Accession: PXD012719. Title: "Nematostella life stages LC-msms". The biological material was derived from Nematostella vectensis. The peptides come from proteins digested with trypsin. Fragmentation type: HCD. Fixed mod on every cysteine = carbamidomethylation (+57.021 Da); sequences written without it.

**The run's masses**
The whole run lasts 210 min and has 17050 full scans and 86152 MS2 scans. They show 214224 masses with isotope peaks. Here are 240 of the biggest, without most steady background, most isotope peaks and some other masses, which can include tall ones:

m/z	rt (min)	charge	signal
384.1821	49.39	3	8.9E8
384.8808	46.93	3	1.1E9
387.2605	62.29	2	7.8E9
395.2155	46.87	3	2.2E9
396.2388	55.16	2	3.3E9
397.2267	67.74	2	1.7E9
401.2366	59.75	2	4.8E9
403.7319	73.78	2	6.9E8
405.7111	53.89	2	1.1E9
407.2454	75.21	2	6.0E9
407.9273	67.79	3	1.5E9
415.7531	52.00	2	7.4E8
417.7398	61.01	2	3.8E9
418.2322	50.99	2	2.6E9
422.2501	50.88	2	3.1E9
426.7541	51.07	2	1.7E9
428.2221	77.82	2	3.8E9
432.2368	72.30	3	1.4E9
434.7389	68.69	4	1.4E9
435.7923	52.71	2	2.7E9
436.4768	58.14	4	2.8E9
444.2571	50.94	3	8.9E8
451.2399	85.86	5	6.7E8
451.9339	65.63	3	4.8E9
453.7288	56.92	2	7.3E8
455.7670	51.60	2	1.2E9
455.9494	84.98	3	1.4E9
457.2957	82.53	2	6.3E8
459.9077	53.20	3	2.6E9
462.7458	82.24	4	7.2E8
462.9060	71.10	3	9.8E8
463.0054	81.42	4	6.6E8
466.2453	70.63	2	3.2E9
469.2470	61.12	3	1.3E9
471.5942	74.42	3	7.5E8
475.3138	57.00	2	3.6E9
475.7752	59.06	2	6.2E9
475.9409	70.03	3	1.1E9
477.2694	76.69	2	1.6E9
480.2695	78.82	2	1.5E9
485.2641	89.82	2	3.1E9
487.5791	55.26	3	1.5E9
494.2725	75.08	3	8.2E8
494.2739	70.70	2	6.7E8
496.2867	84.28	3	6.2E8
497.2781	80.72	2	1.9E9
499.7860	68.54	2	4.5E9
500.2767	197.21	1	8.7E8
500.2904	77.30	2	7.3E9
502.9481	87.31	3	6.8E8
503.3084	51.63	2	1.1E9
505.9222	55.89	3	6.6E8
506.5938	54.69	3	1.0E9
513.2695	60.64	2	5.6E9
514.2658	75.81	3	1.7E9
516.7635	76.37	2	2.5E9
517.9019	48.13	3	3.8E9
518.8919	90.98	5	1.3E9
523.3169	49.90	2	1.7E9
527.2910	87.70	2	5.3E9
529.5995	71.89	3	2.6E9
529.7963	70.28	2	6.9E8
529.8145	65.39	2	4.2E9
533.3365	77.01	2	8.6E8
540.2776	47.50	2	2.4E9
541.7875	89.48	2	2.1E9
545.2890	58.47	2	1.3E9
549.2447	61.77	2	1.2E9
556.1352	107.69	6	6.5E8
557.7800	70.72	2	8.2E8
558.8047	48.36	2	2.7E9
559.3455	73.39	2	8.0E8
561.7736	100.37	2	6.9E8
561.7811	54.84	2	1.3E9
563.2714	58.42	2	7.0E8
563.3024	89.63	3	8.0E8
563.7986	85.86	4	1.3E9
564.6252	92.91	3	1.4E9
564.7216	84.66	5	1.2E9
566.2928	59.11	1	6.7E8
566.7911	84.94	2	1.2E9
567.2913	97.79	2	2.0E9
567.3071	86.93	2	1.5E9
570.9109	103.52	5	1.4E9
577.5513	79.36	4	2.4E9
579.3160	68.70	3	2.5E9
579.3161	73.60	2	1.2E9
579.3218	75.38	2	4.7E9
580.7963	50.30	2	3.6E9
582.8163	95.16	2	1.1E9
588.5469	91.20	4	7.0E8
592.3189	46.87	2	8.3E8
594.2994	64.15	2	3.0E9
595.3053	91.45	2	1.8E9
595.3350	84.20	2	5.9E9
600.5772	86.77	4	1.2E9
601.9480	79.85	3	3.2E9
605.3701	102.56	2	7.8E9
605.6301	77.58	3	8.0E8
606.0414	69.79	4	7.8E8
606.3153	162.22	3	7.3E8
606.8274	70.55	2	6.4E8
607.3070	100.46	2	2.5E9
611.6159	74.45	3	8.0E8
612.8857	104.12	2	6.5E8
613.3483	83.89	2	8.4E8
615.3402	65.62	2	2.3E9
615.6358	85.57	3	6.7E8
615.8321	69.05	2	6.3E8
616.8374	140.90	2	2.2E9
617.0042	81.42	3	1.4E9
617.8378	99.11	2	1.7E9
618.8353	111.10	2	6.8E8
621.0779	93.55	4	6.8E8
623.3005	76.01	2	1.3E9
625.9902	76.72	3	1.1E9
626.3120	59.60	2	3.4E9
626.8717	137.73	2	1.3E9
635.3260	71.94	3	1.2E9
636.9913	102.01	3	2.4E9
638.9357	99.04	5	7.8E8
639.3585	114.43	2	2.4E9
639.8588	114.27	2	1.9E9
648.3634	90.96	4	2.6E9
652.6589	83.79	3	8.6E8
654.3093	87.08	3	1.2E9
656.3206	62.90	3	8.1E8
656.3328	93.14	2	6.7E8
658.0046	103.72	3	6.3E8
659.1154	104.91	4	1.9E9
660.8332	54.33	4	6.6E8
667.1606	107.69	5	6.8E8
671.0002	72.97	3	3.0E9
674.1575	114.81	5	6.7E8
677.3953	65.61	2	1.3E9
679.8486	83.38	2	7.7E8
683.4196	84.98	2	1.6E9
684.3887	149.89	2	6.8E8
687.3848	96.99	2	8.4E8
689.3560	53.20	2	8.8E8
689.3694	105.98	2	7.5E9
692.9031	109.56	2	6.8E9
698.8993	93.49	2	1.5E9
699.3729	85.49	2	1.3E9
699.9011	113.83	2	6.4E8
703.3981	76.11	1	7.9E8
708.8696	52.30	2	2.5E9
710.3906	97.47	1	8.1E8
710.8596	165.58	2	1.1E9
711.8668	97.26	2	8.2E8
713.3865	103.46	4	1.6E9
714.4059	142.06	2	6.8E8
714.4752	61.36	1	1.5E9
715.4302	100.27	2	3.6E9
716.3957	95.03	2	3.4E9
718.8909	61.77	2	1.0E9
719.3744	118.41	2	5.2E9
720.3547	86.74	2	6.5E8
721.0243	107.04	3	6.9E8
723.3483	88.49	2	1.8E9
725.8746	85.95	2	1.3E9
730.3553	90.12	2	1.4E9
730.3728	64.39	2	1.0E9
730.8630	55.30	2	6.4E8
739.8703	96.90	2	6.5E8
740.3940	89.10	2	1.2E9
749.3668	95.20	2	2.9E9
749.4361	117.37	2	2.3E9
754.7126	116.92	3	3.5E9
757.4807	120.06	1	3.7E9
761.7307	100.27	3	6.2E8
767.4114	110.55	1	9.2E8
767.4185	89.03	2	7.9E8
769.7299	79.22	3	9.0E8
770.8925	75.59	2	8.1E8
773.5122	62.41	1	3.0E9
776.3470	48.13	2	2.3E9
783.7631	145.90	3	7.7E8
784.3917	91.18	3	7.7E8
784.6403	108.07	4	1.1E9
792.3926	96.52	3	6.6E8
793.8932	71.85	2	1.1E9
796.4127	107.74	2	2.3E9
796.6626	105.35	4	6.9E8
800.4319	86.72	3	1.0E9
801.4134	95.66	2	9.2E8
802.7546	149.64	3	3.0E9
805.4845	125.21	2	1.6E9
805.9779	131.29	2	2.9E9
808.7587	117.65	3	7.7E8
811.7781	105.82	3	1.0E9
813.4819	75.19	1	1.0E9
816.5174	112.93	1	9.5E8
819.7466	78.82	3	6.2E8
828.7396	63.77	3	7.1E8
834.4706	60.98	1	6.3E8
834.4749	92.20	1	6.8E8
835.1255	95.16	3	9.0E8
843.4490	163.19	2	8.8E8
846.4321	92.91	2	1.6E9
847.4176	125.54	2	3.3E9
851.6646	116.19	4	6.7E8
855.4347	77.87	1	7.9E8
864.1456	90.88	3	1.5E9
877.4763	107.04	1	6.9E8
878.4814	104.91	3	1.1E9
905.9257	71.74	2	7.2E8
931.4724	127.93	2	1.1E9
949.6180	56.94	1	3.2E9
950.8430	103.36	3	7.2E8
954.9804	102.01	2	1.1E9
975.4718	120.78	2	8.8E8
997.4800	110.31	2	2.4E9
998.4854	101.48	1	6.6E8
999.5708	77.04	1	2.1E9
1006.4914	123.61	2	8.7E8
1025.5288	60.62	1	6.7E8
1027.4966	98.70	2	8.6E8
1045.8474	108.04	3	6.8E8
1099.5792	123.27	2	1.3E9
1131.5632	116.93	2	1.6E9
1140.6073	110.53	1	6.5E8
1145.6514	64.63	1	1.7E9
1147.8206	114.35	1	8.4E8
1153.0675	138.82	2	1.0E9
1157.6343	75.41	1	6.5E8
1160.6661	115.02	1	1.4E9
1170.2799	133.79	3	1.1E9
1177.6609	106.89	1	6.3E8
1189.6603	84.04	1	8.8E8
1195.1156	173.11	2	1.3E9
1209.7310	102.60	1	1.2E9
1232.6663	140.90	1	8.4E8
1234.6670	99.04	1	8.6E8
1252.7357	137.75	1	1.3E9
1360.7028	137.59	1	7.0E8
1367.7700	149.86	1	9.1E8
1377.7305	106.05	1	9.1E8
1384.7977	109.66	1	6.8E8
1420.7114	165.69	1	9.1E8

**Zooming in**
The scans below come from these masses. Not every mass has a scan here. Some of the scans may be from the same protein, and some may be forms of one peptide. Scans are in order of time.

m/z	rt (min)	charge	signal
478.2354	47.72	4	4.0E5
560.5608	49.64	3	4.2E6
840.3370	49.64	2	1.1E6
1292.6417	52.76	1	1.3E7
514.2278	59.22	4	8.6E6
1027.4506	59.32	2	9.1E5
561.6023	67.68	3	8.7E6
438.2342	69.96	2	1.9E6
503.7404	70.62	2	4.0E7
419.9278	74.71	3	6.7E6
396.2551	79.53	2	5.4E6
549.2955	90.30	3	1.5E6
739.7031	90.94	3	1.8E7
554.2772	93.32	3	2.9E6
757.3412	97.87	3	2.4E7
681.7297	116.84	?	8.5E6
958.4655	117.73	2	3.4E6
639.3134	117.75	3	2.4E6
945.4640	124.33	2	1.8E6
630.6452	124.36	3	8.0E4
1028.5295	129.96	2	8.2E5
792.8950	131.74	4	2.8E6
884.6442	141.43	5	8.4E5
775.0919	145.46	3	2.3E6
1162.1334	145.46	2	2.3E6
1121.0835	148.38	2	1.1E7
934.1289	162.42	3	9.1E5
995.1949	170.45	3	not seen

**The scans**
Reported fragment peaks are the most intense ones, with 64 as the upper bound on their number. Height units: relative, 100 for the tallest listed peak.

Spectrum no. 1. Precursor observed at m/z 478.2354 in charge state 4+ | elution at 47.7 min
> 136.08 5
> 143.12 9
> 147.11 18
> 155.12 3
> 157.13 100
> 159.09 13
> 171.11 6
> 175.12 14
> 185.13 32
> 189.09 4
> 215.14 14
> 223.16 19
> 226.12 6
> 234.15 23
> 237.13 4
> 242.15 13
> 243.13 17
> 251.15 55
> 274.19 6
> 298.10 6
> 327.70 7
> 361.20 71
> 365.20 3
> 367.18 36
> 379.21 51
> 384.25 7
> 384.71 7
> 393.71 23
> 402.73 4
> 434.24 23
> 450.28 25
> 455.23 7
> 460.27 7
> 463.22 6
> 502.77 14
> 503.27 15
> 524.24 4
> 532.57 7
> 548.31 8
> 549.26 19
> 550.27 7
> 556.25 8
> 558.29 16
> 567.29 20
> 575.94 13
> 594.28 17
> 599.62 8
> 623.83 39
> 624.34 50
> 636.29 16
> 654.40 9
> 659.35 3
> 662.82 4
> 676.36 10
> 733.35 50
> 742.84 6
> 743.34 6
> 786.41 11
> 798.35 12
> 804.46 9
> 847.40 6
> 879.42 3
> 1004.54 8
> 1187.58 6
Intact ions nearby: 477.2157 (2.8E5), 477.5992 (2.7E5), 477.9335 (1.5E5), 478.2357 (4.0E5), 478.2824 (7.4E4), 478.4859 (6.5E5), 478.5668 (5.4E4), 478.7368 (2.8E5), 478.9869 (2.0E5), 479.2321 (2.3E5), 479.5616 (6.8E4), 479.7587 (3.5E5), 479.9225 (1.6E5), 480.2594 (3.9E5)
Top candidate: IALQCHPDKNPSDTSAR (99%)
From: Uncharacterized protein (NEMVEDRAFT_v1g244574, A7SDW4)
Assignments: 157.13 -> a2; 175.12 -> y1; 185.13 -> b2; 367.18 -> y7++; 434.24 -> y4; 455.23 -> int. PDKN; 549.26 -> y5; 575.94 -> y15+++; 594.28 -> y11++; 599.62 -> y16+++; 636.29 -> y6; 662.82 -> y12++; 733.35 -> y7; 742.84 -> y13++; 743.34 -> y13++ 13C; 798.35 -> y14-NH3++; 847.40 -> y8; 1187.58 -> y11

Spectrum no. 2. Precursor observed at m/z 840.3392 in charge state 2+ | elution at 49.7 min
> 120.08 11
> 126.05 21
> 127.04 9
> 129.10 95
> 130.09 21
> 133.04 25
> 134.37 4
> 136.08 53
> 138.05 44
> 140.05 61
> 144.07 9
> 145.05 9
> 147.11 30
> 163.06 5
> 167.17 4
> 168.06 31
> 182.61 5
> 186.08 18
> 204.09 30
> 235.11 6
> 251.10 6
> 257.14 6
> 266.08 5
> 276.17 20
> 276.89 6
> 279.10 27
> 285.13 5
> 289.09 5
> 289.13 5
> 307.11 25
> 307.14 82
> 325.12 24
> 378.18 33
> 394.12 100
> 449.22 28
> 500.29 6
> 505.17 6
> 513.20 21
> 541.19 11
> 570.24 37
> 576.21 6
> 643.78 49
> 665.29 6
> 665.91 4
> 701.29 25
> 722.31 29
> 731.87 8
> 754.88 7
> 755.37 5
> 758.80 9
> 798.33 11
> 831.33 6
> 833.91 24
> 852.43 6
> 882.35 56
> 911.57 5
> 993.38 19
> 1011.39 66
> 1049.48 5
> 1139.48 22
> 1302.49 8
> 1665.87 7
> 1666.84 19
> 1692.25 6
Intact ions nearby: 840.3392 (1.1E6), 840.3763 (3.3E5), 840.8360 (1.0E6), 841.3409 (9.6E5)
Top candidate: YDDFKECGSEAACK (99%)
From: Obg-like ATPase 1 (NEMVEDRAFT_v1g164749, A7S018)
Assignments: 120.08 -> immonium F; 129.10 -> y1-H2O; 130.09 -> y1-NH3; 133.04 -> immonium C(cam); 136.08 -> immonium Y; 147.11 -> y1; 251.10 -> a2; 276.17 -> int. FK; 279.10 -> b2; 289.13 -> y2-H2O; 307.14 -> y2; 378.18 -> y3; 394.12 -> b3; 449.22 -> y4; 513.20 -> a4; 541.19 -> b4; 570.24 -> y10++; 643.78 -> y11++; 665.29 -> y6; 701.29 -> y12++; 722.31 -> y7; 758.80 -> y13++; 798.33 -> b6; 831.33 -> parent-H2O++; 882.35 -> y8; 993.38 -> y9-H2O; 1011.39 -> y9; 1139.48 -> y10; 1302.49 -> b11

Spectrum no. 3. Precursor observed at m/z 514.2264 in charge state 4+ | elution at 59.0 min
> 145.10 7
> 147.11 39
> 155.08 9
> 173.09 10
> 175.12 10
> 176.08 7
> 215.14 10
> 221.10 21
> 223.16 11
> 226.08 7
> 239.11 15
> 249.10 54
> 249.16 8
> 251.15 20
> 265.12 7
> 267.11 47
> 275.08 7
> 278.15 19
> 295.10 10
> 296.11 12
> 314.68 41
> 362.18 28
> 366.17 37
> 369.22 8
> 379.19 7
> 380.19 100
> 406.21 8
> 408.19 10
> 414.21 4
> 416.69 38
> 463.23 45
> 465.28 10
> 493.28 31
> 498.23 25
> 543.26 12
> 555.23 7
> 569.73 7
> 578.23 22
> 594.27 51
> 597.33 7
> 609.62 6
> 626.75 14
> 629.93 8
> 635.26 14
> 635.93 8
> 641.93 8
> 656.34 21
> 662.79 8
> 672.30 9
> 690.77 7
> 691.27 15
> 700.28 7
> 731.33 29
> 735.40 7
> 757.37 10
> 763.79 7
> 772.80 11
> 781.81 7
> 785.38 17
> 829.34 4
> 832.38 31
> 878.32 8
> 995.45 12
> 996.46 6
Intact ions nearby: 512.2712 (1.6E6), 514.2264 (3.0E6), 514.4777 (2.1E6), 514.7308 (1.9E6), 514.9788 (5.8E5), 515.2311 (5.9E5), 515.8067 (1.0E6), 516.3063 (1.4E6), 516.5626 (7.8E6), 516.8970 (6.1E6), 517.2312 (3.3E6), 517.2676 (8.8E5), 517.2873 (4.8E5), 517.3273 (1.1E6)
Top candidate: IEHLYENCYTHMGGAMK (99%)
From: GDP-mannose 4,6-dehydratase (NEMVEDRAFT_v1g248392, A7T0R9)
Assignments: 147.11 -> y1; 215.14 -> a2; 221.10 -> int. TH-H2O; 223.16 -> int. HL-CO; 239.11 -> int. TH; 249.10 -> int. EH-H2O; 251.15 -> int. HL; 265.12 -> int. YT; 267.11 -> int. EH; 275.08 -> int. NC; 278.15 -> y2; 362.18 -> b3-H2O; 366.17 -> y7++; 380.19 -> b3; 406.21 -> y4; 414.21 -> int. HLY; 416.69 -> y8++; 463.23 -> y5; 465.28 -> a4; 493.28 -> b4; 498.23 -> y9++; 543.26 -> int. EHLY; 569.73 -> y10-NH3++; 594.27 -> y6; 626.75 -> y11-NH3++; 635.26 -> y11++; 656.34 -> b5; 690.77 -> y12-H2O++; 691.27 -> y12-NH3++; 731.33 -> y7; 772.80 -> y13-NH3++; 785.38 -> b6; 829.34 -> y14-NH3++; 832.38 -> y8; 995.45 -> y9

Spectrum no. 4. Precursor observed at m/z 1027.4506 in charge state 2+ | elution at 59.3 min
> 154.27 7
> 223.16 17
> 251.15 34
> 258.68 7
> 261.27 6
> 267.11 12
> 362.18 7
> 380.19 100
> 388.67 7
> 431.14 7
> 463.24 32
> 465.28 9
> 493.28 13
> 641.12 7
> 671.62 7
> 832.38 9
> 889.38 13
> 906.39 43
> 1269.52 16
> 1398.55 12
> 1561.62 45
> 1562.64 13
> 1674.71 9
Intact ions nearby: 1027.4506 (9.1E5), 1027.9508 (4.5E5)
The same neutral mass as scan 3, at another charge and at about the same time. The peaks in common include scan 3's b3, b4, y5 and y8.
Top candidate: IEHLYENCYTHMGGAMK (90%)
From: GDP-mannose 4,6-dehydratase (NEMVEDRAFT_v1g248392, A7T0R9)
Assignments: 223.16 -> int. HL-CO; 251.15 -> int. HL; 267.11 -> int. EH; 362.18 -> b3-H2O; 380.19 -> b3; 463.24 -> y5; 465.28 -> a4; 493.28 -> b4; 832.38 -> y8; 906.39 -> y15++; 1269.52 -> y11; 1398.55 -> y12; 1561.62 -> y13; 1674.71 -> y14

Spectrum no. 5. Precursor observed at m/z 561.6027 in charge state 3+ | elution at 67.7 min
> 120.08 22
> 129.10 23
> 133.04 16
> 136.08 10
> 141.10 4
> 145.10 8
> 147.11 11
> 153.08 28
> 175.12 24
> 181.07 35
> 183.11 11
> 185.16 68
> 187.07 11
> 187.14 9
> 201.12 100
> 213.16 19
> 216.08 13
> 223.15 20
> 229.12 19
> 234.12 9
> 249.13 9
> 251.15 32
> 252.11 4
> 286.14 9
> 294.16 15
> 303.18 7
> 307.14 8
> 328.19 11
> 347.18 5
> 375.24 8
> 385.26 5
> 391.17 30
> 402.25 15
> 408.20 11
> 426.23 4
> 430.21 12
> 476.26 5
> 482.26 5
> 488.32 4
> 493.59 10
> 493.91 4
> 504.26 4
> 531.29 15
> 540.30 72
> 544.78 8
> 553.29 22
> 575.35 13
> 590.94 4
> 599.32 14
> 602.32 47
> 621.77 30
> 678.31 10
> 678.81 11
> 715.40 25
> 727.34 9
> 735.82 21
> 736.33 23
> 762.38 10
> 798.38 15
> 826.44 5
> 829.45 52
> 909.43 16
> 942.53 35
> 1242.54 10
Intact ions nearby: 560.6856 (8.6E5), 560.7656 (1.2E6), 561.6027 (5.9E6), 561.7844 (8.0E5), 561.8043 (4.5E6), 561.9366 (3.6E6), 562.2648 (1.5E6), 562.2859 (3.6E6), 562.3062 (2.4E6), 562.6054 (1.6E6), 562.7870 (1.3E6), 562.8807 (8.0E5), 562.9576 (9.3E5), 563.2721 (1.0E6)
Top candidate: LVDLGEEEAEKYCK (99%)
From: Obg-like ATPase 1 (NEMVEDRAFT_v1g164749, A7S018)
Assignments: 129.10 -> y1-H2O; 133.04 -> immonium C(cam); 136.08 -> immonium Y; 147.11 -> y1; 185.16 -> a2; 213.16 -> b2; 286.14 -> int. DLG; 307.14 -> y2; 328.19 -> b3; 621.77 -> y10++; 678.31 -> y11++; 678.81 -> y11++ 13C; 727.34 -> y5; 735.82 -> y12++; 736.33 -> y12++ 13C; 798.38 -> y6; 1242.54 -> y10

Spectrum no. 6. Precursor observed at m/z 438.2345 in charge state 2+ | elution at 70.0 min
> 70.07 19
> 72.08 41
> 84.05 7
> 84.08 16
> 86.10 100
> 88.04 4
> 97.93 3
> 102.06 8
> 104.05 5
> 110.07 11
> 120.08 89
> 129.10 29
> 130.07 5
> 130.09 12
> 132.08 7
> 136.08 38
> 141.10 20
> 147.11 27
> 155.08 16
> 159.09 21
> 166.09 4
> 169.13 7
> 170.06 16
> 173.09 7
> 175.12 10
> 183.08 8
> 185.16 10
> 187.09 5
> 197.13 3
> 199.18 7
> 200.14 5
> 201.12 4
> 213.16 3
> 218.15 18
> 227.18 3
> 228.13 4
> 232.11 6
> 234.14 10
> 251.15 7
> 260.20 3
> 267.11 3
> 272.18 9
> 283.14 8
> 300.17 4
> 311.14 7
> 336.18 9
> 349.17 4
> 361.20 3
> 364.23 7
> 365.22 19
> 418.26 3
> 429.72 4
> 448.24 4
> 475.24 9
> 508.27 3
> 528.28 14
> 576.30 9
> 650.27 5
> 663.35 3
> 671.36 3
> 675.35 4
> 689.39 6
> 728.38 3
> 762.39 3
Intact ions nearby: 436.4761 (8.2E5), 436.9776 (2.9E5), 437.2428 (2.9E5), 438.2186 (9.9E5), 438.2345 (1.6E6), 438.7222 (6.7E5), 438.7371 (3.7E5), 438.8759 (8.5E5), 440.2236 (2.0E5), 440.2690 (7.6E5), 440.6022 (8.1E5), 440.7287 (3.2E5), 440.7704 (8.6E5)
Top candidate: WGVDASLK (80%)
From: Uncharacterized protein (NEMVEDRAFT_v1g244574, A7SDW4), if the peptide is right
Assignments: 72.08 -> immonium V; 84.08 -> immonium K-NH3; 86.10 -> immonium L/I; 88.04 -> immonium D; 129.10 -> y1-H2O; 130.09 -> y1-NH3; 147.11 -> y1; 159.09 -> immonium W; 201.12 -> y4-NH3++; 260.20 -> y2; 336.18 -> y7-H2O++; 418.26 -> y4; 429.72 -> parent-NH3++; 671.36 -> y7-H2O; 689.39 -> y7

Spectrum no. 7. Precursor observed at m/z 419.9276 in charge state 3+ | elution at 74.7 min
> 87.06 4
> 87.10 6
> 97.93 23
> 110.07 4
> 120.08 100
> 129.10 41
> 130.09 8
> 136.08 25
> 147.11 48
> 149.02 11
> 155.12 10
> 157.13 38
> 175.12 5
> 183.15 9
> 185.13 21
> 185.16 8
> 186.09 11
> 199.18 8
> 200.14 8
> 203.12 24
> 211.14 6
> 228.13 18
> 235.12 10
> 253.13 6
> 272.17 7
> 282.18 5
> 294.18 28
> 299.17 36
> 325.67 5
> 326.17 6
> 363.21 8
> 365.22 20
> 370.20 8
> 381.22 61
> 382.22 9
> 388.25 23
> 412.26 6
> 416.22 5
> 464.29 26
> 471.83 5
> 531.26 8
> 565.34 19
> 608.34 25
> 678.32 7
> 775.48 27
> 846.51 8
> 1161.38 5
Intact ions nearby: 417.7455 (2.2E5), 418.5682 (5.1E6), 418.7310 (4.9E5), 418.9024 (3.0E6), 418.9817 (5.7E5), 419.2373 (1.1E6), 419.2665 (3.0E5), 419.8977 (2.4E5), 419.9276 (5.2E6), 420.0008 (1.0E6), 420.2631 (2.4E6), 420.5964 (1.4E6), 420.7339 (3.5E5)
Top candidate: LANLAPLAIPHK (99%)
From: Cytochrome P450 (NEMVEDRAFT_v1g238893, A7RK94)
Assignments: 87.06 -> immonium N; 110.07 -> immonium H; 129.10 -> y1-H2O; 130.09 -> y1-NH3; 147.11 -> y1; 157.13 -> a2; 185.13 -> b2; 282.18 -> int. LAP; 299.17 -> b3; 363.21 -> y3-H2O; 381.22 -> y3; 388.25 -> y7++; 412.26 -> b4; 565.34 -> y5; 775.48 -> y7; 846.51 -> y8

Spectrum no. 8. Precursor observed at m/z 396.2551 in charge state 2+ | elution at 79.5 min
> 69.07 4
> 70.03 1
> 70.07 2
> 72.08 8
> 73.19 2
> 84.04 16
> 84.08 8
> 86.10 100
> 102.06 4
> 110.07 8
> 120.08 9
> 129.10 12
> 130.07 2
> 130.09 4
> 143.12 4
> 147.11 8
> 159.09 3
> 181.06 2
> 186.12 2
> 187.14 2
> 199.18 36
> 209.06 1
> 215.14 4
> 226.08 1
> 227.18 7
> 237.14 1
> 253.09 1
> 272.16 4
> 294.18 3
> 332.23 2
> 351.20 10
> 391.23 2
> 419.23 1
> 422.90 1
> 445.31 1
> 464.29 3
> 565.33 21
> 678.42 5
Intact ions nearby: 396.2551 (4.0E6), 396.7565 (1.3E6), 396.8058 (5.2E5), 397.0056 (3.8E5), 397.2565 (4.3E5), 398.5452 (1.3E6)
Top candidate: IITLGFK (99%)
From: Obg-like ATPase 1 (NEMVEDRAFT_v1g164749, A7S018)
Assignments: 84.08 -> immonium K-NH3; 86.10 -> immonium L/I; 120.08 -> immonium F; 129.10 -> y1-H2O; 130.09 -> y1-NH3; 147.11 -> y1; 187.14 -> int. IT-CO; 199.18 -> a2; 215.14 -> int. IT; 227.18 -> b2; 272.16 -> int. TLG; 294.18 -> y2; 351.20 -> y3; 419.23 -> int. TLGF; 464.29 -> y4; 565.33 -> y5; 678.42 -> y6

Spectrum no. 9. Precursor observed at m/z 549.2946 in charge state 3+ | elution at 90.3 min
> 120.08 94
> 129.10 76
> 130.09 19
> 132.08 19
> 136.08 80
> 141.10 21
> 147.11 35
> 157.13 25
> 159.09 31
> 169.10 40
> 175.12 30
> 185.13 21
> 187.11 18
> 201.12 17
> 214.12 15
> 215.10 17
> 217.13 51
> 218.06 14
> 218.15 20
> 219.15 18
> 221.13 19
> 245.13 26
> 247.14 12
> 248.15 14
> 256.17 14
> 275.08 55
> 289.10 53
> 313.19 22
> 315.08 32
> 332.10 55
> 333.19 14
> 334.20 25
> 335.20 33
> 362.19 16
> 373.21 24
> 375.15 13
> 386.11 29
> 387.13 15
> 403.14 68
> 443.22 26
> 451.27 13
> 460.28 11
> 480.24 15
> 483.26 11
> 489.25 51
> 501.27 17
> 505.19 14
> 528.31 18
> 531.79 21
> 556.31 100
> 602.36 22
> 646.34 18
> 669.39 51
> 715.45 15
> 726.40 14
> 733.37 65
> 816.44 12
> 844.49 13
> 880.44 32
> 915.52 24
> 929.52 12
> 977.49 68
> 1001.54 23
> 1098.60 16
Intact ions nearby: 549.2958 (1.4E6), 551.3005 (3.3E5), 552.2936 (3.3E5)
Top candidate: DKGAAIIPFSGELEAK (90%)
From: Obg-like ATPase 1 (NEMVEDRAFT_v1g164749, A7S018)
Assignments: 120.08 -> immonium F; 129.10 -> y1-H2O; 130.09 -> y1-NH3; 147.11 -> y1; 201.12 -> y2-NH3; 218.15 -> y2; 256.17 -> int. AAI; 313.19 -> int. GAAI; 335.20 -> b7++; 443.22 -> b5; 460.28 -> y4; 480.24 -> y9-H2O++; 489.25 -> y9++; 528.31 -> a6; 556.31 -> b6; 646.34 -> y6; 669.39 -> b7; 733.37 -> y7; 880.44 -> y8; 977.49 -> y9

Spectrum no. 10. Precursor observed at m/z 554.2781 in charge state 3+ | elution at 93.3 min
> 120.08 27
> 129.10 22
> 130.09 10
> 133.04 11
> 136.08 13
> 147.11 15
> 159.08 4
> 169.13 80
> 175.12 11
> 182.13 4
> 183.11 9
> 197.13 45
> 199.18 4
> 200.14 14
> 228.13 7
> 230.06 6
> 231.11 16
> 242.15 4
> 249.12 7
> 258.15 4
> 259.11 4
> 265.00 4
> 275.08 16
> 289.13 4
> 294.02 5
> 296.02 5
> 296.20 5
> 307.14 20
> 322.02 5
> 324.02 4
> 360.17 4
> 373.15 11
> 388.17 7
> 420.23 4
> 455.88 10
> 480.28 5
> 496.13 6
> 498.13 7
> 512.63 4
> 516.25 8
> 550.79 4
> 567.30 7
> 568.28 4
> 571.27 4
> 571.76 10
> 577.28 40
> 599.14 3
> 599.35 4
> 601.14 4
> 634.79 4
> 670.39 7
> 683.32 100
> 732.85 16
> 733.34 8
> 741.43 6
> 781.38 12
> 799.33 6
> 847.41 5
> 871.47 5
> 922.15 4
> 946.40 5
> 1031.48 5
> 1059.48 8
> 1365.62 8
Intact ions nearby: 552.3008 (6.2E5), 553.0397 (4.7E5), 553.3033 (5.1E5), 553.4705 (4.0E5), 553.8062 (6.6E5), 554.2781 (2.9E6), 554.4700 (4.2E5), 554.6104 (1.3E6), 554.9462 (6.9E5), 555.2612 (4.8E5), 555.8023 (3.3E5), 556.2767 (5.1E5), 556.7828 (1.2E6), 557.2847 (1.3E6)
Top candidate: VPVPDERWDFLCK (99%)
From: Obg-like ATPase 1 (NEMVEDRAFT_v1g164749, A7S018)
Assignments: 120.08 -> immonium F; 129.10 -> y1-H2O; 130.09 -> y1-NH3; 133.04 -> immonium C(cam); 147.11 -> y1; 169.13 -> a2; 197.13 -> b2; 289.13 -> y2-H2O; 296.20 -> b3; 307.14 -> y2; 420.23 -> y3; 455.88 -> y10+++; 567.30 -> y4; 577.28 -> y8++; 634.79 -> y9++; 683.32 -> y10++; 732.85 -> y11++; 781.38 -> y12++; 799.33 -> int. PDERWD; 1365.62 -> y10

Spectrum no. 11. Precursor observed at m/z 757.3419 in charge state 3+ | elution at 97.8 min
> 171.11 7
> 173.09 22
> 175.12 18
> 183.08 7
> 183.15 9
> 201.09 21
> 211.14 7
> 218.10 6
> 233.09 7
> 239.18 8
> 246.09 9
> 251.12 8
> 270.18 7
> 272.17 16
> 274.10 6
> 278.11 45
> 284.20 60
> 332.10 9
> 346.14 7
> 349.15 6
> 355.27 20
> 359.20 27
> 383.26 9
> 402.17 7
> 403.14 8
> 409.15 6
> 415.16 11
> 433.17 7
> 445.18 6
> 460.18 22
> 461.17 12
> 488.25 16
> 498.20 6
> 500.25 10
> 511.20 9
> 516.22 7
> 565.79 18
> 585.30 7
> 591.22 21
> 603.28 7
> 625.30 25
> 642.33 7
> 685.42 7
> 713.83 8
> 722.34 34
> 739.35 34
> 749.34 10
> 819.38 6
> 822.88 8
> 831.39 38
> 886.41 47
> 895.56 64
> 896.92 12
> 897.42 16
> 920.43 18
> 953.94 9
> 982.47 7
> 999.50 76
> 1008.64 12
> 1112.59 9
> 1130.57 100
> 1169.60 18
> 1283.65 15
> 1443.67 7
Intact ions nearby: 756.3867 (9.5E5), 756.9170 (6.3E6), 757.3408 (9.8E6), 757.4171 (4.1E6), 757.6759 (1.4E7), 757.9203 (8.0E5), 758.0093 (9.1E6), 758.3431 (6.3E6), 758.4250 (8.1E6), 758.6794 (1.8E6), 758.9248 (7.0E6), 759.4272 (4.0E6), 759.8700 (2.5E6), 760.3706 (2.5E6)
Top candidate: EAYNMFACNGILFNHESPR (99%)
From: GDP-mannose 4,6-dehydratase (NEMVEDRAFT_v1g248392, A7T0R9)
Assignments: 171.11 -> int. GI; 173.09 -> a2; 175.12 -> y1; 183.08 -> b2-H2O; 201.09 -> b2; 218.10 -> int. NM-CO; 246.09 -> int. NM; 272.17 -> y2; 278.11 -> int. YN; 284.20 -> int. GIL; 332.10 -> int. CNG; 346.14 -> b3-H2O; 349.15 -> int. AYN; 359.20 -> y3; 403.14 -> int. ACNG; 409.15 -> int. YNM; 445.18 -> int. CNGI; 460.18 -> b4-H2O; 461.17 -> b4-NH3; 488.25 -> y4; 500.25 -> y8++; 585.30 -> y10++; 591.22 -> b5-H2O; 625.30 -> y5; 642.33 -> y11++; 713.83 -> y12-NH3++; 722.34 -> y12++; 739.35 -> y6; 749.34 -> y13-NH3++; 822.88 -> y14-NH3++; 831.39 -> y14++; 886.41 -> y7; 896.92 -> y15++; 897.42 -> y15++ 13C; 953.94 -> y16++; 982.47 -> y8-NH3; 999.50 -> y8; 1112.59 -> y9; 1169.60 -> y10; 1283.65 -> y11; 1443.67 -> y12

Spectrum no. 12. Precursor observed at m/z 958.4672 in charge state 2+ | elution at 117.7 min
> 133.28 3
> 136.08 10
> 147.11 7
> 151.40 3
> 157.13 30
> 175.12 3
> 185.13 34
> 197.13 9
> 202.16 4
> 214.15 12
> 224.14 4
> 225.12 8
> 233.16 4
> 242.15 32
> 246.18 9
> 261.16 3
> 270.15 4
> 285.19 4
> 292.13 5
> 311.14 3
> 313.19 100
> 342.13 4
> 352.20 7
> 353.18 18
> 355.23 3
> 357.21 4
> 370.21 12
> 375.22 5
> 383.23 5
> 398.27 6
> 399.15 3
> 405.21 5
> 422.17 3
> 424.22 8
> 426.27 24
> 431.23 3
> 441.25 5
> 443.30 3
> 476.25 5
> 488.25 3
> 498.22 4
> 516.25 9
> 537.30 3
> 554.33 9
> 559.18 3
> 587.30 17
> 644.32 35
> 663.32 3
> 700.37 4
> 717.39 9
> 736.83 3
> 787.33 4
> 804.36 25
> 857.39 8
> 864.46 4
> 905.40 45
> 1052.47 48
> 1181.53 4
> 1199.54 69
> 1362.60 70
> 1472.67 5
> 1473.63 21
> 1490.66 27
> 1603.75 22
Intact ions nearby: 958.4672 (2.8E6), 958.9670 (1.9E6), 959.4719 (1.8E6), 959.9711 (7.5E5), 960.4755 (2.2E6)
Top candidate: ALQLQYFFTCGPDEVK (99%)
From: Obg-like ATPase 1 (NEMVEDRAFT_v1g164749, A7S018)
Assignments: 136.08 -> immonium Y; 147.11 -> y1; 157.13 -> a2; 185.13 -> b2; 214.15 -> int. LQ-CO; 242.15 -> int. LQ; 246.18 -> y2; 285.19 -> a3; 292.13 -> int. QY; 311.14 -> int. YF; 313.19 -> b3; 342.13 -> int. PDE; 355.23 -> int. LQL; 357.21 -> y3-H2O; 370.21 -> int. QLQ; 375.22 -> y3; 398.27 -> a4; 399.15 -> int. GPDE; 405.21 -> int. LQY; 426.27 -> b4; 537.30 -> b5-NH3; 554.33 -> b5; 587.30 -> y5; 644.32 -> y6; 700.37 -> b6-NH3; 717.39 -> b6; 736.83 -> y12-H2O++; 787.33 -> y7-NH3; 804.36 -> y7; 857.39 -> y14-H2O++; 864.46 -> b7; 905.40 -> y8; 1052.47 -> y9; 1181.53 -> y10-H2O; 1199.54 -> y10; 1362.60 -> y11; 1473.63 -> y12-NH3; 1490.66 -> y12; 1603.75 -> y13

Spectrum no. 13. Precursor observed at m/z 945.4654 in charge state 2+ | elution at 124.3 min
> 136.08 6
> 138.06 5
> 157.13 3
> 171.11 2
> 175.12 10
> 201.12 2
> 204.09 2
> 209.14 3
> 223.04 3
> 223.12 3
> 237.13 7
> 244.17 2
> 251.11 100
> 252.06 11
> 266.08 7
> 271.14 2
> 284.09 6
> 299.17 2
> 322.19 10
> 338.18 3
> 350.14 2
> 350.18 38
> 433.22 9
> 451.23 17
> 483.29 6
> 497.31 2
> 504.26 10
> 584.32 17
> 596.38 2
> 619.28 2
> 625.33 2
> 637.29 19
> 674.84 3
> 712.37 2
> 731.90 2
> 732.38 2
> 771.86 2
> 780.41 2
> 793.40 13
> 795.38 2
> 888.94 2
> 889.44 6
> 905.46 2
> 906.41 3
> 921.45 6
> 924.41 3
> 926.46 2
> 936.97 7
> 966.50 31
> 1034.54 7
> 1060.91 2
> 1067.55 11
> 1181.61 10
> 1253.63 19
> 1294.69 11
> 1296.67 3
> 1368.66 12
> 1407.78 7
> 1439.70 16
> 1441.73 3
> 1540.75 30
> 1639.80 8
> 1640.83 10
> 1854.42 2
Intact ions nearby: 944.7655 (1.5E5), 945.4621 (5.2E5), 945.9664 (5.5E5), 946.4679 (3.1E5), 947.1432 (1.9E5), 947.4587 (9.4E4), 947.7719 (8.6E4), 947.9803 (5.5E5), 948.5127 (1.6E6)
Top candidate: [Acetyl]-AHVTADWTPLGDVFYR (99%)
From: Vacuolar protein sorting-associated protein 16 homolog (NEMVEDRAFT_v1g228040, A7RHU4)
Assignments: 136.08 -> immonium Y; 171.11 -> int. LG; 175.12 -> y1; 201.12 -> int. VT; 209.14 -> int. HV-CO; 223.12 -> a2; 237.13 -> int. HV; 251.11 -> b2; 322.19 -> a3; 338.18 -> y2; 350.18 -> b3; 433.22 -> b4-H2O; 451.23 -> b4; 504.26 -> b5-H2O; 584.32 -> y4; 619.28 -> b6-H2O; 637.29 -> b6; 888.94 -> y15++; 906.41 -> b8-H2O; 924.41 -> b8; 936.97 -> parent-NH3++; 966.50 -> y8; 1067.55 -> y9; 1253.63 -> y10; 1368.66 -> y11; 1439.70 -> y12; 1540.75 -> y13; 1639.80 -> y14

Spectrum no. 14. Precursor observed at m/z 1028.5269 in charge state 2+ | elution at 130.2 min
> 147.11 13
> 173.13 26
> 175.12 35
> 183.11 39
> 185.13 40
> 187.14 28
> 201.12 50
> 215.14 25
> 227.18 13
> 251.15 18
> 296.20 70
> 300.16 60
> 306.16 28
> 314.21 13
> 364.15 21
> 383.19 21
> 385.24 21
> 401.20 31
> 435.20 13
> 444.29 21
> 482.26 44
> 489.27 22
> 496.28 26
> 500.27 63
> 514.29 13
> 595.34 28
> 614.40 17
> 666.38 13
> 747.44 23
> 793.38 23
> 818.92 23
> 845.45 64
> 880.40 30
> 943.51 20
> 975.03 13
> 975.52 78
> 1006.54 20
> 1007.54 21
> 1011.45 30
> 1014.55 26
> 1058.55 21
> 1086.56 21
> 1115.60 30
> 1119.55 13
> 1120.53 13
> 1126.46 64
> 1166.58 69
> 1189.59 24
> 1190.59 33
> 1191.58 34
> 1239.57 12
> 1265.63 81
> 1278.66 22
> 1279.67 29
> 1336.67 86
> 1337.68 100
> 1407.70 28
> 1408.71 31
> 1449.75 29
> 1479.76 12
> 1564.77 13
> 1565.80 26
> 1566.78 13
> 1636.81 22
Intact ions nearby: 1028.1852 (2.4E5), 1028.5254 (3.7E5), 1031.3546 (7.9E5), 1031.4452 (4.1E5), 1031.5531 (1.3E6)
Top candidate: VSFELAEYTADVDAVGVLR isolated at M+2 (90%)
From: GDP-mannose 4,6-dehydratase (NEMVEDRAFT_v1g248392, A7T0R9)
Assignments: 175.12 -> y1; 444.29 -> y4; 614.40 -> y6; 943.51 -> y9; 1014.55 -> y10; 1115.60 -> y11; 1278.66 -> y12; 1279.67 -> y12 13C; 1407.70 -> y13; 1408.71 -> y13 13C

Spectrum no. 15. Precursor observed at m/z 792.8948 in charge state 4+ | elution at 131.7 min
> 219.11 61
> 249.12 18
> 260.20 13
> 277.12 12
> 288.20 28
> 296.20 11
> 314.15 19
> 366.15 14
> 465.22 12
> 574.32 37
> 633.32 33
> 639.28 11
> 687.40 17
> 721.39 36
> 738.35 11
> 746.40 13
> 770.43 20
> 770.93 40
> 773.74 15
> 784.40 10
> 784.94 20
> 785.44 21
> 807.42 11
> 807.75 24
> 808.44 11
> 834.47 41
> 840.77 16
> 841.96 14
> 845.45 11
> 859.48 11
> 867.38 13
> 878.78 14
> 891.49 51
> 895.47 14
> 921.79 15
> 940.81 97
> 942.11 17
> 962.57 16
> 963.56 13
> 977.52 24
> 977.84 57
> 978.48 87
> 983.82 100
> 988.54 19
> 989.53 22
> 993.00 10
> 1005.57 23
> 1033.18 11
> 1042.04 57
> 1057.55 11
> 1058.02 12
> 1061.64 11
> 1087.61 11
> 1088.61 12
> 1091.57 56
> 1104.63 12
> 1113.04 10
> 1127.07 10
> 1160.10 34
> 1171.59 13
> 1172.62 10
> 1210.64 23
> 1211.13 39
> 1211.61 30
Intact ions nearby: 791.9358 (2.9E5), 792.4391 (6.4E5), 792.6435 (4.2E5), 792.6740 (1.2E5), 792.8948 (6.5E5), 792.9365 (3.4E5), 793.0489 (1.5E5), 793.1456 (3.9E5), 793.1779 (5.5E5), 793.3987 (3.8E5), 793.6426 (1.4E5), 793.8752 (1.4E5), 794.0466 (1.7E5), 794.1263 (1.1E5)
Top candidate: AFEGEDVTHVEGDVNPVRDLEIISEELR isolated at M+1 (99%)
From: Obg-like ATPase 1 (NEMVEDRAFT_v1g164749, A7S018)
Assignments: 219.11 -> b2; 249.12 -> int. FE-CO; 277.12 -> int. FE; 288.20 -> y2; 633.32 -> y5; 746.40 -> y6; 773.74 -> y20+++; 784.94 -> y13++; 807.42 -> y21+++; 807.75 -> y21+++ 13C; 841.96 -> y14++; 859.48 -> y7; 878.78 -> y23+++; 891.49 -> y15++; 921.79 -> y24+++; 940.81 -> y25+++; 977.52 -> y17++; 983.82 -> y26+++; 988.54 -> y8; 1042.04 -> y18++; 1091.57 -> y19++; 1160.10 -> y20++; 1210.64 -> y21++; 1211.13 -> y21++ 13C

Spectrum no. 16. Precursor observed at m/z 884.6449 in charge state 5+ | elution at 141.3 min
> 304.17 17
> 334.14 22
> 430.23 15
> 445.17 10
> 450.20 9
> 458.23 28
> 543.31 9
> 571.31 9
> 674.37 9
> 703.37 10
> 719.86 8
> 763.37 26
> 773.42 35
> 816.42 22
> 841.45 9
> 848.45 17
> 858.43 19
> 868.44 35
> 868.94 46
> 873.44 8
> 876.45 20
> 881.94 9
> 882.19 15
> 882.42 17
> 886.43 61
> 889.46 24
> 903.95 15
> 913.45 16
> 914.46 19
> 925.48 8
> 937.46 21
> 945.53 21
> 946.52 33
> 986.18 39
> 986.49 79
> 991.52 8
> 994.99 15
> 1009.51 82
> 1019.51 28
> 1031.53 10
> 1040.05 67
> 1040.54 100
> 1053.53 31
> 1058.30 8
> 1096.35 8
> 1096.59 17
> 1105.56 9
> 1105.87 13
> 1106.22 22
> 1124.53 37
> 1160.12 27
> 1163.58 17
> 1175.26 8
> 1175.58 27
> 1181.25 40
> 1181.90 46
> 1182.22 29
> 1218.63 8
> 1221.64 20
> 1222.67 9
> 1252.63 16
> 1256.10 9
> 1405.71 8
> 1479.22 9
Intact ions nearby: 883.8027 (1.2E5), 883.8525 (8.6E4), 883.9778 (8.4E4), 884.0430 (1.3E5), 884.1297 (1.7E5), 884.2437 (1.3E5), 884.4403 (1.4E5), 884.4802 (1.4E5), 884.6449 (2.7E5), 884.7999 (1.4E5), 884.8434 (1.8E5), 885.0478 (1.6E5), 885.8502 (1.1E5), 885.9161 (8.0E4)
Top candidate: STLQGFEIPEGTTVFANLWSLHHDPTVWKDPFTFNLDR isolated at M+3 (65%); else STLQGFEIPEGTTVFAN[Deamidated]LWSLHHDPTVWKDPFTFNLDR isolated at M+2 (25%)
The 1 Da shift has two readings: isotope or deamidation.
From: Cytochrome P450 (NEMVEDRAFT_v1g238893, A7RK94)
Assignments (first sequence): 334.14 -> int. GFE; 430.23 -> b4; 719.86 -> y11++; 763.37 -> b7; 848.45 -> a8; 858.43 -> b8-H2O; 868.44 -> y14++; 868.94 -> y14++ 13C; 876.45 -> b8; 913.45 -> y22+++; 991.52 -> y8-H2O; 1009.51 -> y8; 1105.56 -> y28+++; 1124.53 -> y9; 1218.63 -> y31+++; 1252.63 -> y10; 1256.10 -> y20++

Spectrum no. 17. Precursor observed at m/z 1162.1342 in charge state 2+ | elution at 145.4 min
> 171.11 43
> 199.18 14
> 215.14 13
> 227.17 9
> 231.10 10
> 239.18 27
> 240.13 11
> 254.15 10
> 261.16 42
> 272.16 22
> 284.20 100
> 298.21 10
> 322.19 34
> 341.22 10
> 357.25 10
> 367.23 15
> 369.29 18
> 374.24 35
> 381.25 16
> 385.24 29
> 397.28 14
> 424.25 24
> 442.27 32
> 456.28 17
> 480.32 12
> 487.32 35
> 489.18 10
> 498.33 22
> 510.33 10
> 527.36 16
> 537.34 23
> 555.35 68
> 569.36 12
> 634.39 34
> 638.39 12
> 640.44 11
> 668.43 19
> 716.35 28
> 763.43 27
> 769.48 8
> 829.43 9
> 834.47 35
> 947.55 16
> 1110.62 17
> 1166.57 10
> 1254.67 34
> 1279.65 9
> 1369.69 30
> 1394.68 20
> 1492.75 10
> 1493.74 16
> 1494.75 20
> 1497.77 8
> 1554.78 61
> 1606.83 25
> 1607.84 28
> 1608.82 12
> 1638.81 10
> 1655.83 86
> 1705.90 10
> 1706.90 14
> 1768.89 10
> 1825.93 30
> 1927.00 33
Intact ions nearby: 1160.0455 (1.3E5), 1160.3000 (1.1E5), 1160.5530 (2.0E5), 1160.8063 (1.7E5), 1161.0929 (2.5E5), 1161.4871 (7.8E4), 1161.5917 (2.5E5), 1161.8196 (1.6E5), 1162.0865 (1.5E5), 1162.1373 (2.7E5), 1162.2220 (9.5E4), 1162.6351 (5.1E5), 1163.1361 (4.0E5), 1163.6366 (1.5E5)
Top candidate: VALITGITGQDGSYLAEFLLNK (99%)
From: GDP-mannose 4,6-dehydratase (NEMVEDRAFT_v1g248392, A7T0R9)
Assignments: 171.11 -> b2; 199.18 -> int. LI-CO; 215.14 -> int. IT; 227.17 -> int. LI; 254.15 -> int. ITG-H2O; 261.16 -> y2; 272.16 -> int. ITG; 284.20 -> b3; 298.21 -> int. ALI; 341.22 -> int. LLN; 369.29 -> a4; 374.24 -> y3; 385.24 -> int. LITG; 397.28 -> b4; 480.32 -> b5-H2O; 487.32 -> y4; 498.33 -> b5; 527.36 -> a6; 537.34 -> b6-H2O; 555.35 -> b6; 634.39 -> y5; 640.44 -> a7; 668.43 -> b7; 763.43 -> y6; 769.48 -> b8; 834.47 -> y7; 947.55 -> y8; 1110.62 -> y9; 1254.67 -> y11; 1369.69 -> y12; 1497.77 -> y13; 1554.78 -> y14; 1638.81 -> y15-NH3; 1655.83 -> y15; 1825.93 -> y17; 1927.00 -> y18
Likely also present: TEEEKVIVDILENQLMDFR (2+), giving 231.10 -> b2; 322.19 -> y2; 489.18 -> b4; 716.35 -> b6; 829.43 -> b7; 1492.75 -> y12

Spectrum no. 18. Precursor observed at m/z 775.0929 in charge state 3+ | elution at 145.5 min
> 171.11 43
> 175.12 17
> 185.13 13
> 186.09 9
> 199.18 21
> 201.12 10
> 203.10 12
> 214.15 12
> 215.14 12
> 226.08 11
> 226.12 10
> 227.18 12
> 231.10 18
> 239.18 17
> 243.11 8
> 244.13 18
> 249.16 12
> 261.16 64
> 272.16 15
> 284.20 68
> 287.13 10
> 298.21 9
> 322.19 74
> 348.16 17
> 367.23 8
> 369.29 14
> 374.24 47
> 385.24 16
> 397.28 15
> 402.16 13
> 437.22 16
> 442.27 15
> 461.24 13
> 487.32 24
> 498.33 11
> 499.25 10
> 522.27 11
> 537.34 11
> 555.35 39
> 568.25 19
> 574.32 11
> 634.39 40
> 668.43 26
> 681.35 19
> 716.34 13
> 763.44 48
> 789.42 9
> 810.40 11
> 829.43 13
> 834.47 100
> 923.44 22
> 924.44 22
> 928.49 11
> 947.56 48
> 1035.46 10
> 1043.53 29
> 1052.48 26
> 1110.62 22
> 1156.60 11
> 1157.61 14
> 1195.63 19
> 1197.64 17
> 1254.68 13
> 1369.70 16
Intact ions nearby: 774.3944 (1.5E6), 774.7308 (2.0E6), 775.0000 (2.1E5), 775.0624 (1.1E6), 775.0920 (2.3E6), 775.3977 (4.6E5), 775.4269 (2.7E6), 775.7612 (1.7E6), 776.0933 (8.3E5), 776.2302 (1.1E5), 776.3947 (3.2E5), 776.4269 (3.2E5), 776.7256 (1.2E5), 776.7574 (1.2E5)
The same neutral mass as scan 17, at another charge and at about the same time. Shared peaks include scan 17's y4, y5, y6, y7, y8, y9, y11 and y12.
Top candidate: VALITGITGQDGSYLAEFLLNK (99%)
From: GDP-mannose 4,6-dehydratase (NEMVEDRAFT_v1g248392, A7T0R9)
Assignments: 171.11 -> b2; 185.13 -> int. AL; 186.09 -> int. GQ; 199.18 -> int. LI-CO; 215.14 -> int. IT; 227.18 -> int. LI; 244.13 -> y2-NH3; 261.16 -> y2; 272.16 -> int. ITG; 284.20 -> b3; 287.13 -> int. TGQ; 298.21 -> int. ALI; 348.16 -> int. AEF; 369.29 -> a4; 374.24 -> y3; 385.24 -> int. LITG; 397.28 -> b4; 402.16 -> int. TGQD; 461.24 -> int. LAEF; 487.32 -> y4; 498.33 -> b5; 537.34 -> b6-H2O; 555.35 -> b6; 634.39 -> y5; 668.43 -> b7; 763.44 -> y6; 834.47 -> y7; 947.56 -> y8; 1110.62 -> y9; 1195.63 -> b13-H2O; 1197.64 -> y10; 1254.68 -> y11; 1369.70 -> y12

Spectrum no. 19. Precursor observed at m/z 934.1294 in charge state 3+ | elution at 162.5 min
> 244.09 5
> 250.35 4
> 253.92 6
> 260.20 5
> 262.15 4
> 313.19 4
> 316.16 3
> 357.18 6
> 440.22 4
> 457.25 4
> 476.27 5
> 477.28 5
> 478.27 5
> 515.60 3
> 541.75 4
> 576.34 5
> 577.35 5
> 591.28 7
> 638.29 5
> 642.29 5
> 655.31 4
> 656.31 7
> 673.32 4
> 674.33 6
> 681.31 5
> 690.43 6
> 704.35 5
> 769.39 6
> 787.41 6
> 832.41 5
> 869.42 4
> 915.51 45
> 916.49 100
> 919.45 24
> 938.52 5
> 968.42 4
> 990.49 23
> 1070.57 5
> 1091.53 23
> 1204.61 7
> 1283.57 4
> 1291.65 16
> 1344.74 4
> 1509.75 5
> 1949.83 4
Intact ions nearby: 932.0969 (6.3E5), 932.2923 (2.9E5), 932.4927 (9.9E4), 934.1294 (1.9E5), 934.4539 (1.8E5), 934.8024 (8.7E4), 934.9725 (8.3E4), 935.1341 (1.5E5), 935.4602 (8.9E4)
Top candidate: ANHMNIESAISDLLSLTASQIEEASR (90%)
From: Uncharacterized protein (NEMVEDRAFT_v1g244574, A7SDW4)
Assignments: 262.15 -> y2; 357.18 -> int. NIE; 591.28 -> y5; 642.29 -> b12++; 681.31 -> b6; 704.35 -> y6; 832.41 -> y7; 919.45 -> y8; 968.42 -> b9; 990.49 -> y9; 1091.53 -> y10; 1204.61 -> y11; 1283.57 -> b12; 1291.65 -> y12; 1509.75 -> b14

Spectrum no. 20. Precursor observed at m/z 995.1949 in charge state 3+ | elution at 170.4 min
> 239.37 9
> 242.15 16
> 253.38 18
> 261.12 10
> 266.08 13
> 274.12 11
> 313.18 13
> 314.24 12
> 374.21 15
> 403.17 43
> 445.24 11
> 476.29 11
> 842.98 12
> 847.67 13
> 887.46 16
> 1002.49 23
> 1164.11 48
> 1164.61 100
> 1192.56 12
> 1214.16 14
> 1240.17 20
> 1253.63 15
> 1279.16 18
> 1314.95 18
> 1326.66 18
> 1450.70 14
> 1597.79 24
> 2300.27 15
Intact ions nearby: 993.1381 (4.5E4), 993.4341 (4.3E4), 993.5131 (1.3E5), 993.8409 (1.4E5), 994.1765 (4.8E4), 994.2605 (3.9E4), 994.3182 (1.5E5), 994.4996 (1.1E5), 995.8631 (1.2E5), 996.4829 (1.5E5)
Top candidate: LAAGLMVPYLAWVSLASCLNYSIWKR isolated at M+1 (60%)
From: Translocator protein (NEMVEDRAFT_v1g167042, A7S6F6), if the peptide is right
Assignments: 242.15 -> int. AGL; 313.18 -> b4; 374.21 -> int. PYL; 445.24 -> int. PYLA; 1164.11 -> y19++; 1164.61 -> y19++ 13C; 1279.16 -> y21++; 1326.66 -> y10; 1597.79 -> y13

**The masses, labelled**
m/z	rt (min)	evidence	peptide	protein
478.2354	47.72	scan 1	IALQCHPDKNPSDTSAR	Uncharacterized protein (A7SDW4)
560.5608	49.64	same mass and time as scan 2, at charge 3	YDDFKECGSEAACK	Obg-like ATPase 1 (A7S018)
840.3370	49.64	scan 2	YDDFKECGSEAACK	Obg-like ATPase 1 (A7S018)
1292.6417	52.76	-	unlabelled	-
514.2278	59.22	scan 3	IEHLYENCYTHMGGAMK	GDP-mannose 4,6-dehydratase (A7T0R9)
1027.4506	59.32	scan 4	IEHLYENCYTHMGGAMK	GDP-mannose 4,6-dehydratase (A7T0R9)
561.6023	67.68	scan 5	LVDLGEEEAEKYCK	Obg-like ATPase 1 (A7S018)
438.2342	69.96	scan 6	WGVDASLK (uncertain)	Uncharacterized protein (A7SDW4), if the peptide is right
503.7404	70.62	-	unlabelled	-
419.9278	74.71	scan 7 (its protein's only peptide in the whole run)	LANLAPLAIPHK	Cytochrome P450 (A7RK94) (rests on one peptide)
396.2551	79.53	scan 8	IITLGFK	Obg-like ATPase 1 (A7S018)
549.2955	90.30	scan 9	DKGAAIIPFSGELEAK	Obg-like ATPase 1 (A7S018)
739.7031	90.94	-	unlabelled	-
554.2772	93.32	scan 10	VPVPDERWDFLCK	Obg-like ATPase 1 (A7S018)
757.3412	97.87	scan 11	EAYNMFACNGILFNHESPR	GDP-mannose 4,6-dehydratase (A7T0R9)
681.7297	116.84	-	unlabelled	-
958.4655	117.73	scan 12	ALQLQYFFTCGPDEVK	Obg-like ATPase 1 (A7S018)
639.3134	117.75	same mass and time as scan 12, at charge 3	ALQLQYFFTCGPDEVK	Obg-like ATPase 1 (A7S018)
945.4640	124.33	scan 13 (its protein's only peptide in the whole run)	[Acetyl]-AHVTADWTPLGDVFYR	Vacuolar protein sorting-associated protein 16 homolog (A7RHU4) (rests on one peptide)
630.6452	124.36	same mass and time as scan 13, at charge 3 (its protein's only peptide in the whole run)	[Acetyl]-AHVTADWTPLGDVFYR	Vacuolar protein sorting-associated protein 16 homolog (A7RHU4) (rests on one peptide)
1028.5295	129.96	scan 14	VSFELAEYTADVDAVGVLR isolated at M+2	GDP-mannose 4,6-dehydratase (A7T0R9)
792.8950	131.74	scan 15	AFEGEDVTHVEGDVNPVRDLEIISEELR isolated at M+1	Obg-like ATPase 1 (A7S018)
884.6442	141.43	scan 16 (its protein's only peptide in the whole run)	STLQGFEIPEGTTVFANLWSLHHDPTVWKDPFTFNLDR isolated at M+3 (uncertain)	Cytochrome P450 (A7RK94) (rests on one peptide)
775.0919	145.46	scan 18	VALITGITGQDGSYLAEFLLNK	GDP-mannose 4,6-dehydratase (A7T0R9)
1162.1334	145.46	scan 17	VALITGITGQDGSYLAEFLLNK	GDP-mannose 4,6-dehydratase (A7T0R9)
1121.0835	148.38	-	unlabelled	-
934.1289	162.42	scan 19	ANHMNIESAISDLLSLTASQIEEASR	Uncharacterized protein (A7SDW4)
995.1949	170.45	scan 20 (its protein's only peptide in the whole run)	LAAGLMVPYLAWVSLASCLNYSIWKR isolated at M+1 (uncertain)	Translocator protein (A7S6F6), if the peptide is right (rests on one peptide)

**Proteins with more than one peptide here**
- Scans 1 and 19: 2 peptides of Uncharacterized protein (NEMVEDRAFT_v1g244574, A7SDW4). These scans cover residues 31-47 and 829-854 of its 1727 residues. Scan 6 may belong here too.
- Scans 2, 5, 8, 9, 10, 12 and 15: 7 peptides of Obg-like ATPase 1 (NEMVEDRAFT_v1g164749, A7S018). These scans cover residues 57-69, 119-146, 247-276, 287-309 and 342-355 of its 392 residues.
- Scans 3, 4, 11, 14, 17 and 18: 4 peptides of GDP-mannose 4,6-dehydratase (NEMVEDRAFT_v1g248392, A7T0R9). These scans cover residues 11-32, 51-67, 102-120 and 181-199 of its 358 residues.
- Scans 7 and 16: 2 peptides of Cytochrome P450 (NEMVEDRAFT_v1g238893, A7RK94). These scans cover residues 360-371 and 376-413 of its 493 residues.